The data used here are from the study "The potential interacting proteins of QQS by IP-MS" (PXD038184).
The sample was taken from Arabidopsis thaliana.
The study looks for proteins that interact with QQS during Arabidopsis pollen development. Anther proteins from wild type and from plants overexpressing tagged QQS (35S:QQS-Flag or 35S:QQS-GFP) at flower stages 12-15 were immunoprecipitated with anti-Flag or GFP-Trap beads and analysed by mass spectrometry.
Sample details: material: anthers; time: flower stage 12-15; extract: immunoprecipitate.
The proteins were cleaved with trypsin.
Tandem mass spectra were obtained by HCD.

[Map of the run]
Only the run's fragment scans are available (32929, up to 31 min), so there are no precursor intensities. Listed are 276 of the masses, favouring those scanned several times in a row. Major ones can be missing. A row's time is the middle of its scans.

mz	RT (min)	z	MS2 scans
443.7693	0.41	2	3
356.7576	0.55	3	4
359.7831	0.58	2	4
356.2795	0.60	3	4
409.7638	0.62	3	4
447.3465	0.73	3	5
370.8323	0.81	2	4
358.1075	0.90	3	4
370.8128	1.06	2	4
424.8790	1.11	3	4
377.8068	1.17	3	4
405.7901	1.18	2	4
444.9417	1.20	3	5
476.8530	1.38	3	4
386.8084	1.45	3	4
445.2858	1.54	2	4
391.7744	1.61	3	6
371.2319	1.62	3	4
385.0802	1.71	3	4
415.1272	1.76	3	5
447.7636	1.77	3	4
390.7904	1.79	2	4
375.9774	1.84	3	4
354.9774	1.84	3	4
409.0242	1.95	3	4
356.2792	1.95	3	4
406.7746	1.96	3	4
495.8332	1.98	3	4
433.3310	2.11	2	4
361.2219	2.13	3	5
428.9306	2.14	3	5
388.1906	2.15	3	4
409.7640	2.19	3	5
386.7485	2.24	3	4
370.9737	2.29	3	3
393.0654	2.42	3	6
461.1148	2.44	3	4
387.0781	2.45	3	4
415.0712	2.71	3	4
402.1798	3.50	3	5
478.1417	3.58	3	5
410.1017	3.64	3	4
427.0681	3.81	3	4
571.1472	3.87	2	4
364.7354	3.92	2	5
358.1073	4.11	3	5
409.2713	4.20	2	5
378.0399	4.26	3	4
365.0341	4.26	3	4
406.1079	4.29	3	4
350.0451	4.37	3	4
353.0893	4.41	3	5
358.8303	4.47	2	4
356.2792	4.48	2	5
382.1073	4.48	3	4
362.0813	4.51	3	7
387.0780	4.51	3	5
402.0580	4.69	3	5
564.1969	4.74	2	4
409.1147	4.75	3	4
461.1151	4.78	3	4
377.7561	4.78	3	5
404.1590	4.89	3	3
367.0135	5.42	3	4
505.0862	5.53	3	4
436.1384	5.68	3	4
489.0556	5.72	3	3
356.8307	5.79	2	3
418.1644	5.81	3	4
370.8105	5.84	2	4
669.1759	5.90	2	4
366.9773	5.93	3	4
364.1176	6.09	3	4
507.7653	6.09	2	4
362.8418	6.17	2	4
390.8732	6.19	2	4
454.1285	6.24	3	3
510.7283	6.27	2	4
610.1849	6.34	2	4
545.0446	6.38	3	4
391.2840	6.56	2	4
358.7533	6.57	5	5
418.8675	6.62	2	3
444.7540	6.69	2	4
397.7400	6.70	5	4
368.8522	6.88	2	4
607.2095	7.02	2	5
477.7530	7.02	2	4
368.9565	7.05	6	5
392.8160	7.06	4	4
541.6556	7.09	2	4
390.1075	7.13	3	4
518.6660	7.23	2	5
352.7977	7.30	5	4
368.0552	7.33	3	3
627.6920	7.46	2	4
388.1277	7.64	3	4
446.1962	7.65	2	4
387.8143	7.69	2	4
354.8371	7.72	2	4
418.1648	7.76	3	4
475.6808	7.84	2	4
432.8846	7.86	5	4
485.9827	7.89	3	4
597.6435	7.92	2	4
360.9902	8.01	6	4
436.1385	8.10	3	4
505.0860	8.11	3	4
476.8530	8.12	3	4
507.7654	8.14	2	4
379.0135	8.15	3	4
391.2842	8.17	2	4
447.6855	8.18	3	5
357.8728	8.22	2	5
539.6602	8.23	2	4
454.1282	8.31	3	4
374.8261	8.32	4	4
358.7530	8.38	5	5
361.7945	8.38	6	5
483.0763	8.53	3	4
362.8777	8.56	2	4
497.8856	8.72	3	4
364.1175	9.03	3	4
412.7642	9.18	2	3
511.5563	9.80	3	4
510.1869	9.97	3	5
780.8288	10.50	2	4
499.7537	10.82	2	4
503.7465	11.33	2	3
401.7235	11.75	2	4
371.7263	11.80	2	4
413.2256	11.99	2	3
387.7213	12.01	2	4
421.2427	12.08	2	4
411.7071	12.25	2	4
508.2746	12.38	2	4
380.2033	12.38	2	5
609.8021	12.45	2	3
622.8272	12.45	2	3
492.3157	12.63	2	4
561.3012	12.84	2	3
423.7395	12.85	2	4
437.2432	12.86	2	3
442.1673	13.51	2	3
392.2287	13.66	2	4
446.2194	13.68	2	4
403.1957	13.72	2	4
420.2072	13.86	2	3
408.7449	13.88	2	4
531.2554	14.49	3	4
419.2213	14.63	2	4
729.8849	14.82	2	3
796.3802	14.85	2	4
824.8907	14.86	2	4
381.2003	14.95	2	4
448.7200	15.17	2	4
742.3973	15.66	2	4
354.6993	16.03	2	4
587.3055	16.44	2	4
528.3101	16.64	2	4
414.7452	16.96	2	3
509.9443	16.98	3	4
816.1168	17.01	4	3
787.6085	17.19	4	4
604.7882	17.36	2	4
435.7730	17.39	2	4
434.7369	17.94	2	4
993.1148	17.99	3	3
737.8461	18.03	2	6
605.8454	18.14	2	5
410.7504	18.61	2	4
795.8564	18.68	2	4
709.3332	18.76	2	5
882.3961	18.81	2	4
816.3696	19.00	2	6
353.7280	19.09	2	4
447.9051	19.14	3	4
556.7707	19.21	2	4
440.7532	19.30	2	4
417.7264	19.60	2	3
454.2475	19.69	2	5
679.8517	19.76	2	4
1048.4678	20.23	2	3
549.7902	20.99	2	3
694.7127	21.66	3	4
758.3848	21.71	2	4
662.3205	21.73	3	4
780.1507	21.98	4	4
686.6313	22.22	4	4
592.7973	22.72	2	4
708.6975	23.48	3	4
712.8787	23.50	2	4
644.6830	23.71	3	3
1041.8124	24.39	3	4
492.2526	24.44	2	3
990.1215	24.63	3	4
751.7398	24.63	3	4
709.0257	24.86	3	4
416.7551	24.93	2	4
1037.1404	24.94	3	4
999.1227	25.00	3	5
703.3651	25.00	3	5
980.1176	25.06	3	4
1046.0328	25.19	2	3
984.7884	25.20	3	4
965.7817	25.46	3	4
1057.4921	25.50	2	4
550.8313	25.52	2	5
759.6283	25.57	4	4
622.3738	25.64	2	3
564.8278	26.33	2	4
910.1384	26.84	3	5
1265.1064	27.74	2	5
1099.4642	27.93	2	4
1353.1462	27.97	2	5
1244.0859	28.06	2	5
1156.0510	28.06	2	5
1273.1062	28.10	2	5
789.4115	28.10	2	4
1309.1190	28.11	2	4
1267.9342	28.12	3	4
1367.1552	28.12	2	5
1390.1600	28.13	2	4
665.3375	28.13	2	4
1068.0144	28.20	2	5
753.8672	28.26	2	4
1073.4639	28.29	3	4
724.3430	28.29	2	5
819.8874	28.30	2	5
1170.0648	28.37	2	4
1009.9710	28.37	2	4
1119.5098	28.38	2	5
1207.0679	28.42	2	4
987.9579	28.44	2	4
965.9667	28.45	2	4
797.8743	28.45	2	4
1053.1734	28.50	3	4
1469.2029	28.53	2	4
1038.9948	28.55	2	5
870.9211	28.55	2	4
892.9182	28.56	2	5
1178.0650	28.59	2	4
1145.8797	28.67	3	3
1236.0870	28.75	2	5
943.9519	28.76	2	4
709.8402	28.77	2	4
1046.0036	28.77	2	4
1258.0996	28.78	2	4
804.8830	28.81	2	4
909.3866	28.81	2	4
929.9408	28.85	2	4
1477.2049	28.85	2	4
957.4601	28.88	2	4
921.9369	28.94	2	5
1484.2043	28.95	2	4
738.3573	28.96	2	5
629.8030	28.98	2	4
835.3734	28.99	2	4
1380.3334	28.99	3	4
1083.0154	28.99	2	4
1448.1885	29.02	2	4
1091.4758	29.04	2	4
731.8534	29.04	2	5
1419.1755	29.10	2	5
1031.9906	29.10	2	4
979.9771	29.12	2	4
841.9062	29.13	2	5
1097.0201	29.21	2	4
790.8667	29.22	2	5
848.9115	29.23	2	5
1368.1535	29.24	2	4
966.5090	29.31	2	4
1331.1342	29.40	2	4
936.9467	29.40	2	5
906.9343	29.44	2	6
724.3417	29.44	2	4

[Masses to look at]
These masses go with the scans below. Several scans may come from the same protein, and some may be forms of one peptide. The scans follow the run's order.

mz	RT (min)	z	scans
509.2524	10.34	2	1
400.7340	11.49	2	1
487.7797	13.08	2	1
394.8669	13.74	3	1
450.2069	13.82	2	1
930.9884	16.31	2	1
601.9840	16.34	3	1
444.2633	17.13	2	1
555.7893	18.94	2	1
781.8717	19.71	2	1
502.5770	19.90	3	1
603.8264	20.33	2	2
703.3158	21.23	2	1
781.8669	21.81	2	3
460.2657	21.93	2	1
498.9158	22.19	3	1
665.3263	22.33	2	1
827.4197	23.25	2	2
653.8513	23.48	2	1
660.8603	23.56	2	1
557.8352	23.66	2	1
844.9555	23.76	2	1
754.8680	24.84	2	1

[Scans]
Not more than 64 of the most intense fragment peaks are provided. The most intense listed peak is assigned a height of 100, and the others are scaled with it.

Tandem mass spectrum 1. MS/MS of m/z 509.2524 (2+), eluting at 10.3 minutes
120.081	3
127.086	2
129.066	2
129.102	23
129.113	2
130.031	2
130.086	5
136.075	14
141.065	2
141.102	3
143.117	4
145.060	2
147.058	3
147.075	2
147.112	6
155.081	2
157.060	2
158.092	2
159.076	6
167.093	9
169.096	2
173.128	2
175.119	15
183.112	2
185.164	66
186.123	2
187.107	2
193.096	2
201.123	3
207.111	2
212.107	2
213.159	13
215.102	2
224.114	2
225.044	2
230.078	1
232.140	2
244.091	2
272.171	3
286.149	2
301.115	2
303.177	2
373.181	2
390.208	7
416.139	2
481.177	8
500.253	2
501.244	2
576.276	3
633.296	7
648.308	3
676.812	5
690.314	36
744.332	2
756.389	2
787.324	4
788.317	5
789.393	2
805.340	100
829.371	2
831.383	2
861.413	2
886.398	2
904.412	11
Ranking: {"LVDGGE[Carbamidomethyl]SQR": 0.85}
Assigned peaks:
y7: 805.340
a2: 185.164
y6: 690.314
y1: 175.119
b2: 213.159
y8: 904.412
y5: 633.296
y3: 390.208
y7-NH3: 788.317
y7-H2O: 787.324
y4: 576.276
y2-NH3: 286.149
y2: 303.177
y3-NH3: 373.181
y1-NH3: 158.092
internal-DGGE[Carbamidomethyl]: 416.139
internal-GGE[Carbamidomethyl]: 301.115
internal-VD-CO: 187.107
y8-H2O: 886.398
internal-GE[Carbamidomethyl]: 244.091
internal-VD: 215.102
imm. R: 129.113
internal-DGG: 230.078

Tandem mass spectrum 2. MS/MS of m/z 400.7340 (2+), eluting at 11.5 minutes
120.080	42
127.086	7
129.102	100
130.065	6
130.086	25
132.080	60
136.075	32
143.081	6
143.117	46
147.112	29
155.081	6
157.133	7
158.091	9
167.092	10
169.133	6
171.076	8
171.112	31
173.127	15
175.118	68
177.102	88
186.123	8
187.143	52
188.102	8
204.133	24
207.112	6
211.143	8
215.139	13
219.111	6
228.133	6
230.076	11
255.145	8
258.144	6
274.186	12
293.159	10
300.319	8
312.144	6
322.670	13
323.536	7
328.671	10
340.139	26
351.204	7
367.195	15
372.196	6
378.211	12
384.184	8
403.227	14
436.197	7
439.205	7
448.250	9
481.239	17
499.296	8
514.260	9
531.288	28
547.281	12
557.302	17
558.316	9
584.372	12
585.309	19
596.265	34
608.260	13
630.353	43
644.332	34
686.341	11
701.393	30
Ranking: {"VAVQEVR": 0.99}
Assigned peaks:
y1: 175.118
a2: 143.117
y5: 630.353
b2: 171.112
y6: 701.393
y4: 531.288
y3: 403.227
y2: 274.186
y1-NH3: 158.091
y4-NH3: 514.260
y6^2: 351.204

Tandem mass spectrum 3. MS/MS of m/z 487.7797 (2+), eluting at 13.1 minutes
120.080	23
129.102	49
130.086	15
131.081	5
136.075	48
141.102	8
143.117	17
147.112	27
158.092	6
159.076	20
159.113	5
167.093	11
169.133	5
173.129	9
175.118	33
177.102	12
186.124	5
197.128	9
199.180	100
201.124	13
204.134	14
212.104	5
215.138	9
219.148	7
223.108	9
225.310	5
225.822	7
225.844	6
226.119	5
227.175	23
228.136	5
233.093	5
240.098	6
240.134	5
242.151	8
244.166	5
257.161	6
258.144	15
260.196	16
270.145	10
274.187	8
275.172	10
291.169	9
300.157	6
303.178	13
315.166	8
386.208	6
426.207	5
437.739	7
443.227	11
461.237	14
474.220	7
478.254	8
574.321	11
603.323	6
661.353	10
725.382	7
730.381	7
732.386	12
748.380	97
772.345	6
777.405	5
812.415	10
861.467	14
Ranking: {"IISSIE[Carbamidomethyl]QK": 0.60, "ILSSIE[Carbamidomethyl]QK": 0.25}
These differ only by I and L, which have the same mass.
Assigned peaks (top candidate):
a2: 199.180
y6: 748.380
y1-H2O: 129.102
y1: 147.112
b2: 227.175
y2-NH3: 258.144
y1-NH3: 130.086
y7: 861.467
y3: 461.237
y3-H2O: 443.227
y4: 574.321
y2: 275.172
y5: 661.353
internal-SSIE[Carbamidomethyl]: 474.220
y6-H2O: 730.381
y2-H2O: 257.161

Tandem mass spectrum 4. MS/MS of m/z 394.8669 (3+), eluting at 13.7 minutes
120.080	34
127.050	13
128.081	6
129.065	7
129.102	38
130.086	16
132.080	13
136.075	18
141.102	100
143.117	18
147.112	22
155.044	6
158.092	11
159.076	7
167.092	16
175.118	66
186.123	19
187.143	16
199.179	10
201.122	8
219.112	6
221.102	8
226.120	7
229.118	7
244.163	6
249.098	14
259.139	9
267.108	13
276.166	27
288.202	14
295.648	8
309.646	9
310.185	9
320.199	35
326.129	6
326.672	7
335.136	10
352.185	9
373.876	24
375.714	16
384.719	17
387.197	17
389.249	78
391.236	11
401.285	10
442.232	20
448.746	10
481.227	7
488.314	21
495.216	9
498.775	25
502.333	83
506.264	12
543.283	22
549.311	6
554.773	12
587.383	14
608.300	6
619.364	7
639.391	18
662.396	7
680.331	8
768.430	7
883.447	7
Ranking: {"GNDDH[Carbamidomethyl]VSLIR": 0.70}
Assigned peaks:
y1: 175.118
y4: 488.314
y5: 587.383
y2: 288.202
y8^2: 506.264
y9-NH3^2: 554.773
y1-NH3: 158.092
y6^2: 391.236
y7^2: 448.746
y3: 401.285
b2-NH3: 155.044

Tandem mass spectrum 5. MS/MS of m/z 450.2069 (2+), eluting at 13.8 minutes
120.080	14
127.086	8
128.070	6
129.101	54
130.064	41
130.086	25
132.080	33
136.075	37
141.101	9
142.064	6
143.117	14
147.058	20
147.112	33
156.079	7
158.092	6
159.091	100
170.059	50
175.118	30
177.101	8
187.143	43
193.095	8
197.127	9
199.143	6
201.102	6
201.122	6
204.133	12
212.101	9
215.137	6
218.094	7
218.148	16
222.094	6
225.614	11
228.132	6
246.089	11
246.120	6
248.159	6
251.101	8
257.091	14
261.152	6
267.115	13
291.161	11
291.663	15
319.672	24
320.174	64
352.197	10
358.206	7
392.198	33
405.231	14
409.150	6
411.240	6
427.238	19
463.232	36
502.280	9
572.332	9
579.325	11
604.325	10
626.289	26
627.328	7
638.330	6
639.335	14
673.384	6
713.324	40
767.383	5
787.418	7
Ranking: {"WSYAC[Propionamide]AK": 0.90}
Assigned peaks:
imm. W: 159.091
y1-H2O: 129.101
y6: 713.324
imm. Y: 136.075
y4: 463.232
y3: 392.198
y1: 147.112
y5: 626.289
y1-NH3: 130.086
y2: 218.148
internal-YAC[Propionamide]: 409.150
y2-NH3: 201.122
a2: 246.120

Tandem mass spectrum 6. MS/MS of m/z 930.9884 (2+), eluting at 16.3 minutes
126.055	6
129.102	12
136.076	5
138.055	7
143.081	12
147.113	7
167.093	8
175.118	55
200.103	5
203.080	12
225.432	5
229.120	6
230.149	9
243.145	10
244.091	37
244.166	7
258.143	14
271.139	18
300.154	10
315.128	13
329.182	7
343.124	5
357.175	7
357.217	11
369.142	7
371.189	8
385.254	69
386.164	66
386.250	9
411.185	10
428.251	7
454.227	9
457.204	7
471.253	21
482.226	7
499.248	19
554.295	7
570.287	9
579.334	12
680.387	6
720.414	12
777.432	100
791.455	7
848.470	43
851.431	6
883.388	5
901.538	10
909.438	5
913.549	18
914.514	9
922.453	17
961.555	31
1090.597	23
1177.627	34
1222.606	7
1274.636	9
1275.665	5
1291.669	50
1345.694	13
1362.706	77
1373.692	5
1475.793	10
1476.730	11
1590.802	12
Ranking: {"AAQDIANSELAPTH[Carbamidomethyl]PIR": 0.90}
Assigned peaks:
y6: 777.432
y12: 1362.706
y3: 385.254
b4: 386.164
y1: 175.118
y11: 1291.669
y7: 848.470
internal-QD: 244.091
y10: 1177.627
y8: 961.555
y9: 1090.597
a5: 471.253
b5: 499.248
b3: 271.139
internal-AQD: 315.128
y4: 579.334
y14: 1590.802
b2: 143.081
y13: 1475.793
a3: 243.145
internal-DIA: 300.154
b6: 570.287
y11-NH3: 1274.636
b5-NH3: 482.226
b4-NH3: 369.142
internal-QDI: 357.175
y15-NH3^2: 851.431
y5: 680.387
internal-AQ: 200.103

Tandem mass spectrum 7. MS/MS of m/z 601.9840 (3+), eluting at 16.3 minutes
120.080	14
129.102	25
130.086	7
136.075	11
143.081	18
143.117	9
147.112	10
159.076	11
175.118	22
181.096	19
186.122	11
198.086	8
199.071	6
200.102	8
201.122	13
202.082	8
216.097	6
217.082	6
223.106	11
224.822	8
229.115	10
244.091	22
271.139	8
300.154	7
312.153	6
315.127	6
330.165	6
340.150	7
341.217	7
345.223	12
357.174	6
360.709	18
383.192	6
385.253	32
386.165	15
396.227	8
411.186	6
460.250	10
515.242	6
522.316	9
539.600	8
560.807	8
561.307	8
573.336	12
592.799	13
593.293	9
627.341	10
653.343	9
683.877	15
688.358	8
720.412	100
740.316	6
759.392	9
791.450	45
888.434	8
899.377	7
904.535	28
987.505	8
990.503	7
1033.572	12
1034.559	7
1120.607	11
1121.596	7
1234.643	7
Relative to scan 6, the neutral mass is about 57.03 Da lighter. The peaks in common include scan 6's b2, b3, b4, y1 and y3. Moved by the same mass: scan 6's y6 to 720.412, y7 to 791.450, y8 to 904.535, y9 to 1033.572, y10 to 1120.607.
Ranking: {"AAQDIANSELAPTHPIR": 0.99}
Assigned peaks:
y6: 720.412
y7: 791.450
y3: 385.253
y8: 904.535
y1: 175.118
internal-QD: 244.091
y6^2: 360.709
b2: 143.081
b4: 386.165
internal-DI-CO: 201.122
y9: 1033.572
y10: 1120.607
internal-DI: 229.115
y12^2: 653.343
y4: 522.316
y7^2: 396.227
internal-NS: 202.082
b3: 271.139
y10^2+i: 561.307
y10^2: 560.807
internal-AQ: 200.102
internal-DIA: 300.154
y11: 1234.643
internal-QDI: 357.174
internal-AQD: 315.127
internal-SEL: 330.165
internal-SE: 217.082
internal-SE-H2O: 199.071
internal-SEL-H2O: 312.153
internal-QD-CO: 216.097

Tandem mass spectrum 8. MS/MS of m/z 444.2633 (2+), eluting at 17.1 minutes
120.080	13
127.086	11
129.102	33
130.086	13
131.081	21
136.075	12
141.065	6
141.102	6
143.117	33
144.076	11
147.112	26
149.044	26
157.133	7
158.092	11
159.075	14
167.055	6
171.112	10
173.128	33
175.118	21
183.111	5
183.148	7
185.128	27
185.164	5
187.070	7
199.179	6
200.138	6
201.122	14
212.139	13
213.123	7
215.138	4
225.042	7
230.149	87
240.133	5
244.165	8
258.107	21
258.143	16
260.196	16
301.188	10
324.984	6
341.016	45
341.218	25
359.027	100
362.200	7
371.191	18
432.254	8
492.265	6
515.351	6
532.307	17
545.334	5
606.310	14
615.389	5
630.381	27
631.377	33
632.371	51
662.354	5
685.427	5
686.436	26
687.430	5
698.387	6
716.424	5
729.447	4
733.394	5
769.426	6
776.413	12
Ranking: {"[Carbamidomethyl]-TVDAALIK": 0.85}
Assigned peaks:
a2: 230.149
y1-H2O: 129.102
y6: 630.381
y1: 147.112
internal-DAA: 258.107
a1: 131.081
internal-DAAL: 371.191
y2: 260.196
b2: 258.143
b1: 159.075
y1-NH3: 130.086
y5: 515.351
b2-H2O: 240.133
y7: 729.447

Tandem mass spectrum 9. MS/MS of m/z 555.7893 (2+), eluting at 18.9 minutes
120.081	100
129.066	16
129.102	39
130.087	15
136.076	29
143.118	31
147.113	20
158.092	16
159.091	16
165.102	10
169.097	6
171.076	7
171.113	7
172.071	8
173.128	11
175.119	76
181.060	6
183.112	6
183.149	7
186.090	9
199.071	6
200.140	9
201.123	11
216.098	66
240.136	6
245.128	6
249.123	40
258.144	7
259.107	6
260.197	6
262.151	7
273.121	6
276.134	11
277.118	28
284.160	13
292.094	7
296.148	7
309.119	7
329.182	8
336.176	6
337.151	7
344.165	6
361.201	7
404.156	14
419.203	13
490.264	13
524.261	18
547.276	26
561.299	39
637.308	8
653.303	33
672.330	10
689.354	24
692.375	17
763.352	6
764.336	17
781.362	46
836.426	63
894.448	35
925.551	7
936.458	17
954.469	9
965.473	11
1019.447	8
Ranking: {"RFDAFLADR": 0.98}
Assigned peaks:
imm. F: 120.081
y1: 175.119
precursor-NH3^2: 547.276
y6: 692.375
b8: 936.458
y1-NH3: 158.092
b3: 419.203
y8: 954.469
b5: 637.308
y2-NH3: 273.121
Likely co-fragmented peptide: FEFQAEVSR (2+, m/z 556.77): y2 262.151, b2 277.118, y4 490.264, y5 561.299, y6 689.354, y7 836.426, y8 965.473

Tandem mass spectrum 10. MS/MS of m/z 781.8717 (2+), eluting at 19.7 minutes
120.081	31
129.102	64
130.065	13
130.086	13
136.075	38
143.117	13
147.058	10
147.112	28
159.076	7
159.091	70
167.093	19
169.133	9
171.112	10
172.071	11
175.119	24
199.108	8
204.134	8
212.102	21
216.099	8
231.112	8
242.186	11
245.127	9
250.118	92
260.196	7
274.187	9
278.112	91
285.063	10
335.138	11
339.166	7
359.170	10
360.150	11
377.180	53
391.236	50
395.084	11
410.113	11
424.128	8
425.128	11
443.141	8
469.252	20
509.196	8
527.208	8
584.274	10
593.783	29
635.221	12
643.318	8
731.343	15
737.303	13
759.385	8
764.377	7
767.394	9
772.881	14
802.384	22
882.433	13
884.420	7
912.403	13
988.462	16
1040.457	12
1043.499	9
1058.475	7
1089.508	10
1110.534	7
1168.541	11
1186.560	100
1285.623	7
Ranking: {"NYVPTWAFDH[Carbamidomethyl]QK": 0.70}
Assigned peaks:
y9: 1186.560
a2: 250.118
b2: 278.112
imm. W: 159.091
y1-H2O: 129.102
b3: 377.180
imm. Y: 136.075
imm. F: 120.081
y9^2: 593.783
y1: 147.112
y6: 802.384
y3: 469.252
y7: 988.462
y5: 731.343
y1-NH3: 130.086
y9-H2O: 1168.541
b3-NH3: 360.150
y8: 1089.508
b3-H2O: 359.170
internal-PT-CO: 171.112
y4: 584.274
internal-PT: 199.108
y10^2: 643.318
y10: 1285.623

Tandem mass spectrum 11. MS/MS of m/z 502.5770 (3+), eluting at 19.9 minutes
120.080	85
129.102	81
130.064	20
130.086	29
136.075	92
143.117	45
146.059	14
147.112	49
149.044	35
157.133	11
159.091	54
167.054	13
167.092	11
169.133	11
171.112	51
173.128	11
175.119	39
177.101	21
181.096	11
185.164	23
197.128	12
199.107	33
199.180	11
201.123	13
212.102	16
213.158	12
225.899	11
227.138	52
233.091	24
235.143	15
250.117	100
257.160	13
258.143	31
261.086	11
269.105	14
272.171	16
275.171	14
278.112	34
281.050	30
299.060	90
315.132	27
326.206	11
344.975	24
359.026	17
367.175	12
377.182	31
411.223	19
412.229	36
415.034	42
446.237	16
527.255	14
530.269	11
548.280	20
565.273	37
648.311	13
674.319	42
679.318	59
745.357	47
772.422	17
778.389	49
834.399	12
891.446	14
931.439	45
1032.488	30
Ranking: {"NYVPTWAFDHQK": 0.99}
Assigned peaks:
a2: 250.117
imm. Y: 136.075
imm. F: 120.080
y1-H2O: 129.102
imm. W: 159.091
internal-PT-CO: 171.112
y1: 147.112
y6: 745.357
y7: 931.439
y5: 674.319
y9^2: 565.273
y3: 412.229
b2: 278.112
internal-PT: 199.107
y2-NH3: 258.143
b3: 377.182
y8: 1032.488
y1-NH3: 130.086
y4: 527.255
y2: 275.171
y2-H2O: 257.160
internal-VP: 197.128
internal-VP-CO: 169.133
b2-NH3: 261.086
internal-PT-H2O: 181.096

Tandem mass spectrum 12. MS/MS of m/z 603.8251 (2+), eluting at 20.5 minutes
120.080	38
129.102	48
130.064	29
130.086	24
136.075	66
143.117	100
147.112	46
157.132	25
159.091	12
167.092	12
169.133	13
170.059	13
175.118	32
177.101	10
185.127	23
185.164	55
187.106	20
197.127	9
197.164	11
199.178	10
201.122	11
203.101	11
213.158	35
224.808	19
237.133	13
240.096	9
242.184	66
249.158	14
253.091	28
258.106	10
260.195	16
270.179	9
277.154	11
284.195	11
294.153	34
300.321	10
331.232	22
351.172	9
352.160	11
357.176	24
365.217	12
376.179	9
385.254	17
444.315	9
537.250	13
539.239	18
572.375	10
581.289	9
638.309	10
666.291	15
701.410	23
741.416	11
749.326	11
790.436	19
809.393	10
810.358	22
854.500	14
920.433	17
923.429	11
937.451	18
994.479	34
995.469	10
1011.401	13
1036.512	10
Ranking: {"VLALD[Carbamidomethyl]VYNDK": 0.90}
Assigned peaks:
imm. Y: 136.075
a2: 185.164
y1-H2O: 129.102
y1: 147.112
b2: 213.158
y8: 994.479
y1-NH3: 130.086
internal-ALD[Carbamidomethyl]: 357.176
y6: 810.358
y4: 539.239
b3: 284.195
y5: 638.309
y3: 376.179

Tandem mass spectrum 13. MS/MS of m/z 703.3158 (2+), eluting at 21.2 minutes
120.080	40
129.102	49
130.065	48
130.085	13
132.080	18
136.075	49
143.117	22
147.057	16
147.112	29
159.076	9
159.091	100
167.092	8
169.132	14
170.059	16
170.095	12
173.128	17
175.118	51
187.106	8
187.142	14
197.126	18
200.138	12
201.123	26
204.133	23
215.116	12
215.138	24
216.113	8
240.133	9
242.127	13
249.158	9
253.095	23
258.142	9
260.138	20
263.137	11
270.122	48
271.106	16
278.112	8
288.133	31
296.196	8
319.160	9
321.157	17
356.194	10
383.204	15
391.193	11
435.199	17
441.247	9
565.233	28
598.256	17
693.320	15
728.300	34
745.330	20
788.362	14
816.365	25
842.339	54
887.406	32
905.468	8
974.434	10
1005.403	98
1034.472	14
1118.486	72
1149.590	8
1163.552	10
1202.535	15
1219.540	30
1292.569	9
Ranking: {"WTIYNYC[Propionamide]TDR": 0.90}
Assigned peaks:
imm. W: 159.091
y7: 1005.403
y8: 1118.486
y6: 842.339
y1: 175.118
imm. Y: 136.075
b2-H2O: 270.122
y5: 728.300
b2: 288.133
y9: 1219.540
y4: 565.233
internal-TI: 215.138
a2: 260.138
internal-TI-H2O: 197.126
b3-H2O: 383.204
internal-TI-CO: 187.142
y3: 391.193
internal-YN: 278.112

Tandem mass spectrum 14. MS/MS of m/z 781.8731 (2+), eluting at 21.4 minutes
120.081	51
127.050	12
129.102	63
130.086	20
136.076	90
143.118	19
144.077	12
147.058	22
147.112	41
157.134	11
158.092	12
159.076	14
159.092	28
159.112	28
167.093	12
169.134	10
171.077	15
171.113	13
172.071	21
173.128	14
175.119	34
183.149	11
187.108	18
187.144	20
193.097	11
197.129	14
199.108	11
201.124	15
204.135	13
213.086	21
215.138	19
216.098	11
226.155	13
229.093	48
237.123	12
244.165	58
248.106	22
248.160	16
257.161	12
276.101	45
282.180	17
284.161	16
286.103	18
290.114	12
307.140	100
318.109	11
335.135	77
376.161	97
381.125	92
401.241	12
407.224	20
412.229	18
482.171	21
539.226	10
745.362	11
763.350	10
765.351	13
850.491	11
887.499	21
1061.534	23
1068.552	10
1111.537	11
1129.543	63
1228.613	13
Relative to scan 11, the neutral mass is about 57.02 Da heavier. Recurring here: that scan's y1, y3 and y6. Shifted by that mass: scan 11's b2 to 335.135.
Ranking: {"[Carbamidomethyl]-NYVPTWAFDHQK": 0.80}
Assigned peaks:
a2: 307.140
imm. Y: 136.076
b2: 335.135
y9: 1129.543
y1-H2O: 129.102
imm. F: 120.081
y1: 147.112
imm. W: 159.092
b1: 172.071
y1-NH3: 130.086
y3: 412.229
y10: 1228.613
y2-H2O: 257.161
a1: 144.077
b2-NH3: 318.109
y9-H2O: 1111.537
y6: 745.362

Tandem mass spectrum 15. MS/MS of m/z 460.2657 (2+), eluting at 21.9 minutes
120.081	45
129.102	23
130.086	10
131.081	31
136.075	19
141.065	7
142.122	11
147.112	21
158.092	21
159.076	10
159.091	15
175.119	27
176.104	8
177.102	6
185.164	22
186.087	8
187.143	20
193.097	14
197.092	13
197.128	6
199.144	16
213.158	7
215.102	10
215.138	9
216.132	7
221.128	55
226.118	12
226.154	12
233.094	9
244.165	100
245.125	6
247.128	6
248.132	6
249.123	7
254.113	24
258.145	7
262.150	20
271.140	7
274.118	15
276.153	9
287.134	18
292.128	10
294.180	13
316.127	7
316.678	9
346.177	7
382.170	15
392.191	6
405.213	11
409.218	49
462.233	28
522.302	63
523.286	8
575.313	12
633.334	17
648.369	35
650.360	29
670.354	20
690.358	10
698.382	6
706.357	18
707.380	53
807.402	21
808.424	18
Ranking: {"[Carbamidomethyl]-TIGSFLPK": 0.60}
Assigned peaks:
y2: 244.165
imm. F: 120.081
y6: 648.369
a1: 131.081
y1-H2O: 129.102
y1: 147.112
internal-GSF-H2O: 274.118
y2-H2O: 226.154
internal-IGSF: 405.213
b1: 159.076
internal-GSF: 292.128
y1-NH3: 130.086
internal-IGS: 258.145

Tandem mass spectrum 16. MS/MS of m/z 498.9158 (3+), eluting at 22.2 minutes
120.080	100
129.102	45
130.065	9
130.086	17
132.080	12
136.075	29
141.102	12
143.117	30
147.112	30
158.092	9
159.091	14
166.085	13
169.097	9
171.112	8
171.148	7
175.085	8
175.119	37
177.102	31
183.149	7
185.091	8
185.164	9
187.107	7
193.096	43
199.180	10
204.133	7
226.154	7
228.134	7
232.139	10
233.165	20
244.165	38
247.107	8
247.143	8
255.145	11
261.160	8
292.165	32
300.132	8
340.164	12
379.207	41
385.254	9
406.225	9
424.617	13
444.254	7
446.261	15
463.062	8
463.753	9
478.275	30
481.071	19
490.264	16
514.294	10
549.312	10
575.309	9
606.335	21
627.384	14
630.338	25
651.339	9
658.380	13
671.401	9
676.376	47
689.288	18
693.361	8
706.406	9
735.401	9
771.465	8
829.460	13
Ranking: {"TSTHFDLSGAVFGR": 0.99}
Assigned peaks:
imm. F: 120.080
y3: 379.207
y1: 175.119
y4: 478.275
y6: 606.335
b6: 689.288
y2: 232.139
y5: 549.312
y1-NH3: 158.092
y7: 693.361
internal-GAV: 228.134

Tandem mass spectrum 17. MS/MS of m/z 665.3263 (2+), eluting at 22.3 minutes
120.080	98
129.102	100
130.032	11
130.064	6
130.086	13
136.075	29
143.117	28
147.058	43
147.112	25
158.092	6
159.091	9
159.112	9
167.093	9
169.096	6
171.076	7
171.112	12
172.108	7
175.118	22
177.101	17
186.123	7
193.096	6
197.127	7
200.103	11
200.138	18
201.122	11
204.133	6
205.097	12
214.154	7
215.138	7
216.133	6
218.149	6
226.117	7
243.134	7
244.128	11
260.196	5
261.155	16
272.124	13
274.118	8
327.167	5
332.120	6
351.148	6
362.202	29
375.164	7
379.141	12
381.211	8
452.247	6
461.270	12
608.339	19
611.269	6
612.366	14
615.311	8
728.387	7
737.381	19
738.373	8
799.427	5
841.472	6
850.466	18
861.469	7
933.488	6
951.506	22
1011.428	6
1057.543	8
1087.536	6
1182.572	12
Ranking: {"FGC[Propionamide]TLEFVTNK": 0.90}
Assigned peaks:
y1-H2O: 129.102
imm. F: 120.080
y3: 362.202
y1: 147.112
y8: 951.506
y5: 608.339
y6: 737.381
y7: 850.466
a2: 177.101
y2: 261.155
y1-NH3: 130.086
y4: 461.270
b2: 205.097
b3: 379.141
y10: 1182.572
y2-NH3: 244.128
a3: 351.148

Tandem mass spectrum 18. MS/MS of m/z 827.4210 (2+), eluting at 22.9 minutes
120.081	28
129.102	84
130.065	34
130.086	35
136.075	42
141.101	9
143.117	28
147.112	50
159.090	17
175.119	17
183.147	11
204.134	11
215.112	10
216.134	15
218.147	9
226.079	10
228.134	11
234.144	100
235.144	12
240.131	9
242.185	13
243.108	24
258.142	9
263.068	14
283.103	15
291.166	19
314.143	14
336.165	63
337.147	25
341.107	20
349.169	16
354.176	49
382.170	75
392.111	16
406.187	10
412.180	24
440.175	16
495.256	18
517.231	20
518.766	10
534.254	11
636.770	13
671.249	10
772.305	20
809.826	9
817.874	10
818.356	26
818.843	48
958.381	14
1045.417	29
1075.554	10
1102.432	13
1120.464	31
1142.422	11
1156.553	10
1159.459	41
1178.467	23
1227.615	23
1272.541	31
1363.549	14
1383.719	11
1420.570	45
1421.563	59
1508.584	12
Ranking: {"[Carbamidomethyl]-NAAIANSYFVGSINR": 0.30}
Assigned peaks:
imm. Y: 136.075
imm. F: 120.081
b2: 243.108
y11: 1227.615
y1: 175.119
b3: 314.143
y10: 1156.553
a2: 215.112
b2-NH3: 226.079

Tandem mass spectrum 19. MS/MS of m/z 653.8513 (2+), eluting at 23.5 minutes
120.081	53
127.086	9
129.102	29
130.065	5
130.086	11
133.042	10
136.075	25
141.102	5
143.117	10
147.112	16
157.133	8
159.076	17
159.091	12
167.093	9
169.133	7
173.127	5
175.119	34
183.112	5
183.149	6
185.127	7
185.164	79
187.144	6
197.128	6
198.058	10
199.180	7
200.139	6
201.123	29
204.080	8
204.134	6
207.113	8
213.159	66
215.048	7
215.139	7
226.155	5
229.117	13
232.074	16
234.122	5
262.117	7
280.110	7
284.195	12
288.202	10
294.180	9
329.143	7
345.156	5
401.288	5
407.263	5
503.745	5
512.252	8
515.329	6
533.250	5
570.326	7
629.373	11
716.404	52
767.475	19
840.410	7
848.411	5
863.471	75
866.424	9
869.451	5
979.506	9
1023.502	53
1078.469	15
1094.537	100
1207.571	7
Ranking: {"VLAC[Carbamidomethyl]FSNNLLR": 0.99}
Assigned peaks:
y9: 1094.537
a2: 185.164
y7: 863.471
b2: 213.159
y8: 1023.502
imm. F: 120.081
y6: 716.404
y1: 175.119
internal-AC[Carbamidomethyl]: 232.074
b3: 284.195
y5: 629.373
imm. C(cam): 133.042
y2: 288.202
internal-AC[Carbamidomethyl]-CO: 204.080
internal-LA-CO: 157.133
y8^2: 512.252
internal-LA: 185.127
y4: 515.329
y8-NH3^2: 503.745
internal-LAC[Carbamidomethyl]: 345.156
y3: 401.288

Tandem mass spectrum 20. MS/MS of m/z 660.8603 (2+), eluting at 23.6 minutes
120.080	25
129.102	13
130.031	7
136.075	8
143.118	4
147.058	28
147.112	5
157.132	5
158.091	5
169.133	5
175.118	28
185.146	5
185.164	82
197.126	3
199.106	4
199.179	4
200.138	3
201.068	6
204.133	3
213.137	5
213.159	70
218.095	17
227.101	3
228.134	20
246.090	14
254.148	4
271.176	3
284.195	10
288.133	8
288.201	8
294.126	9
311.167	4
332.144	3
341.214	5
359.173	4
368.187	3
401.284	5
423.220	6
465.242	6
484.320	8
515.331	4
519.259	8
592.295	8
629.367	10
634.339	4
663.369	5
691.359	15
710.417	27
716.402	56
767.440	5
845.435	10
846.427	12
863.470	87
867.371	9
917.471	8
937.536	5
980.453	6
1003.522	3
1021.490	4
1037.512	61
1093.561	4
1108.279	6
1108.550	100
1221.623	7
Against scan 19, this peptide measures about 14.02 Da heavier. Shared peaks include that scan's b3, y1, y2, y3, y4, y5, y6 and y7. Shifted by that mass, divided by the ion's charge: that scan's y8 to 1037.512, y8^2 to 519.259, y9 to 1108.550.
Ranking: {"VLAC[Propionamide]FSNNLLR": 0.90}
Assigned peaks:
y9: 1108.550
y7: 863.470
a2: 185.164
b2: 213.159
y8: 1037.512
y6: 716.402
y1: 175.118
imm. F: 120.080
internal-NL: 228.134
internal-AC[Propionamide]-CO: 218.095
internal-AC[Propionamide]: 246.090
b3: 284.195
y5: 629.367
y2: 288.201
y8^2: 519.259
y10: 1221.623
y3: 401.284
y1-NH3: 158.091
internal-NLL: 341.214
y4: 515.331
internal-LAC[Propionamide]: 359.173
y2-NH3: 271.176
internal-NL-CO: 200.138

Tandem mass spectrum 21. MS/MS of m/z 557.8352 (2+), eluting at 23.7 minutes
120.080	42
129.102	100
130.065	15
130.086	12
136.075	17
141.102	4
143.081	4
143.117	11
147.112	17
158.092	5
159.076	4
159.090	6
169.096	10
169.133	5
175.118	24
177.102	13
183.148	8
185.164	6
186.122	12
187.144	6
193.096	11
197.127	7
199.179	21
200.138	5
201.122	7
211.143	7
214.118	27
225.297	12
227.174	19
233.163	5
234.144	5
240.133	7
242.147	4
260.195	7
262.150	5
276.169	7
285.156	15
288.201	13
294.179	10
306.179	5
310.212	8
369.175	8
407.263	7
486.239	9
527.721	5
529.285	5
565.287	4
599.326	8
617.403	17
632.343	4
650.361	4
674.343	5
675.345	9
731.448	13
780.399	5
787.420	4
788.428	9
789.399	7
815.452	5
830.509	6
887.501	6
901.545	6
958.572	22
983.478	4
Ranking: {"[Carbamidomethyl]-VGAVNPILFK": 0.85}
Assigned peaks:
a1: 129.102
imm. F: 120.080
b2: 214.118
y9: 958.572
internal-IL-CO: 199.179
internal-IL: 227.174
y5: 617.403
y1: 147.112
b3: 285.156
y6: 731.448
a2: 186.122
y1-NH3: 130.086
y2: 294.179
internal-PI-CO: 183.148
y2-H2O: 276.169
internal-PI: 211.143
y3: 407.263
y7: 830.509
y8: 901.545

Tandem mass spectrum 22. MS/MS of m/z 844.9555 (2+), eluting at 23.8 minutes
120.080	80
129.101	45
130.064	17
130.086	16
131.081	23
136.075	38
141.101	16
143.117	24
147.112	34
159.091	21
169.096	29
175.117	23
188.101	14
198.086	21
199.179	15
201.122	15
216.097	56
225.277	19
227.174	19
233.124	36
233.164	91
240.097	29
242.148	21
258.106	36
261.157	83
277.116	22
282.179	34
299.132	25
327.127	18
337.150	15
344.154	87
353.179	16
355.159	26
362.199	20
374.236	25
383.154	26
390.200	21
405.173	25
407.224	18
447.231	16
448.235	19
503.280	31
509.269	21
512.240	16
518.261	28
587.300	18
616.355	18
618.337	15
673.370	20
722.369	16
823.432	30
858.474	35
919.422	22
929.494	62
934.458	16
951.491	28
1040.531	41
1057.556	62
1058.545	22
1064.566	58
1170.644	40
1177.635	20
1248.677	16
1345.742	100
Ranking: {"[Carbamidomethyl]-TGQPAILQTNVFTGGK": 0.70}
Assigned peaks:
y13: 1345.742
b3: 344.154
y3: 261.157
imm. F: 120.080
y10: 1064.566
b2: 216.097
y1-H2O: 129.101
internal-PAI: 282.179
y1: 147.112
y8: 823.432
internal-PA: 169.096
y9: 951.491
a1: 131.081
b2-H2O: 198.086
internal-LQ: 242.148
y5: 509.269
y4: 362.199
y13^2: 673.370
y11: 1177.635
internal-IL: 227.174
b3-NH3: 327.127
y7: 722.369
y9-NH3: 934.458
y12: 1248.677
y1-NH3: 130.086
internal-PA-CO: 141.101
b5: 512.240
internal-IL-CO: 199.179
a2: 188.101

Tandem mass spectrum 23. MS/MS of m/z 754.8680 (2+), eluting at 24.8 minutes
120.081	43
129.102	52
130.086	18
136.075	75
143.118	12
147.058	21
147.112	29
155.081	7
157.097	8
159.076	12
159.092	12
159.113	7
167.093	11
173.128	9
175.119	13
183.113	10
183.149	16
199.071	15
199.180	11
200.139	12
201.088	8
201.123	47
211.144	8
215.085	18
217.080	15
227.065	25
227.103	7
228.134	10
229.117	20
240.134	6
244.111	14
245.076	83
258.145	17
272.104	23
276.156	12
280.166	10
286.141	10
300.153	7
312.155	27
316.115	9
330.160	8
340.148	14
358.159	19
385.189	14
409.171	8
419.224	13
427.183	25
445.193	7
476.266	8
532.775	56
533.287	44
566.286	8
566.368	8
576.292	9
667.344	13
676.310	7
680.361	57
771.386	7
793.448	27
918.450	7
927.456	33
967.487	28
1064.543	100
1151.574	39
Ranking: {"EDISPC[Propionamide]IFGSIEK": 0.90}
Assigned peaks:
y9: 1064.543
b2: 245.076
y6: 680.361
y9^2: 532.775
y1-H2O: 129.102
internal-IS: 201.123
y5: 533.287
imm. F: 120.081
y10: 1151.574
y1: 147.112
y8: 967.487
y7: 793.448
b4-H2O: 427.183
b2-H2O: 227.065
internal-PC[Propionamide]: 272.104
internal-DI: 229.117
b3: 358.159
y1-NH3: 130.086
y2-H2O: 258.145
a2: 217.080
internal-PC[Propionamide]-CO: 244.111
b3-H2O: 340.148
internal-PC[Propionamide]I: 385.189
y2: 276.156
internal-IS-H2O: 183.113
internal-IS-CO: 173.128
y10^2: 576.292
y4: 476.266
a3: 330.160
b4: 445.193
internal-PC[Propionamide]IFGS: 676.310

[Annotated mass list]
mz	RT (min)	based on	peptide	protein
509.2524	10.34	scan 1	LVDGGE[Carbamidomethyl]SQR	AXS1 (or a close relative)
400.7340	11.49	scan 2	VAVQEVR	SPP
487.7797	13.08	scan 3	IISSIE[Carbamidomethyl]QK (I or L uncertain)	GRF1 (or a close relative)
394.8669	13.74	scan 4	GNDDH[Carbamidomethyl]VSLIR (uncertain)	GRF1, if the peptide is right
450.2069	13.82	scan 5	WSYAC[Propionamide]AK	AXS1 (or a close relative)
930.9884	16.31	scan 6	AAQDIANSELAPTH[Carbamidomethyl]PIR	GRF1
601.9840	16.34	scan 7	AAQDIANSELAPTHPIR	GRF1
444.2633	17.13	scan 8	[Carbamidomethyl]-TVDAALIK	RPL6A
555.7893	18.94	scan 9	RFDAFLADR	APM1
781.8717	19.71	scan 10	NYVPTWAFDH[Carbamidomethyl]QK (uncertain)	XTH4, if the peptide is right
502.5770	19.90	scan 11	NYVPTWAFDHQK	XTH4
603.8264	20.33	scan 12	VLALD[Carbamidomethyl]VYNDK	AXS1 (or a close relative)
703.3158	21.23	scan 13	WTIYNYC[Propionamide]TDR	XTH4
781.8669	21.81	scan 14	[Carbamidomethyl]-NYVPTWAFDHQK (uncertain)	XTH4, if the peptide is right
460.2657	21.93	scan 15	[Carbamidomethyl]-TIGSFLPK (uncertain)	AXS1 (or a close relative), if the peptide is right
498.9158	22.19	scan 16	TSTHFDLSGAVFGR	EXPB3
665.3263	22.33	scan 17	FGC[Propionamide]TLEFVTNK	ERF1-2 (or a close relative)
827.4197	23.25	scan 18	[Carbamidomethyl]-NAAIANSYFVGSINR (only a guess)	PYD3, if the peptide is right
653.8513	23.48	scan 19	VLAC[Carbamidomethyl]FSNNLLR	AXS1 (or a close relative)
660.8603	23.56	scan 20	VLAC[Propionamide]FSNNLLR	AXS1 (or a close relative)
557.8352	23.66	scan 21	[Carbamidomethyl]-VGAVNPILFK	EXPB3
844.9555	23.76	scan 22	[Carbamidomethyl]-TGQPAILQTNVFTGGK (uncertain)	XTH4, if the peptide is right
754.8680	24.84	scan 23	EDISPC[Propionamide]IFGSIEK	AXS1 (or a close relative)

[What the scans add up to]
- Scans 1, 5, 12, 19, 20 and 23: 5 peptides of UDP-D-apiose/UDP-D-xylose synthase 1 (AXS1, Q9ZUY6). These scans cover residues 45-54, 168-180, 183-189, 236-246 and 252-260 of its 389 residues. Each could also come from a close relative. Scan 15 may belong here too.
- Scans 3, 6 and 7: 2 peptides of 14-3-3-like protein GF14 chi (GRF1, P42643). These scans cover residues 70-77 and 162-178 of its 267 residues. 1 of the peptides could also come from a close relative. Scan 4 may belong here too.
- Scans 11 and 13: 2 peptides of Xyloglucan endotransglucosylase/hydrolase protein 4 (XTH4, Q39099). These scans cover residues 38-49 and 271-280 of its 296 residues. Scans 10, 14 and 22 may belong here too.
- Scans 16 and 21: 2 peptides of Expansin-B3 (EXPB3, Q9M0I2). These scans cover residues 72-81 and 119-132 of its 264 residues.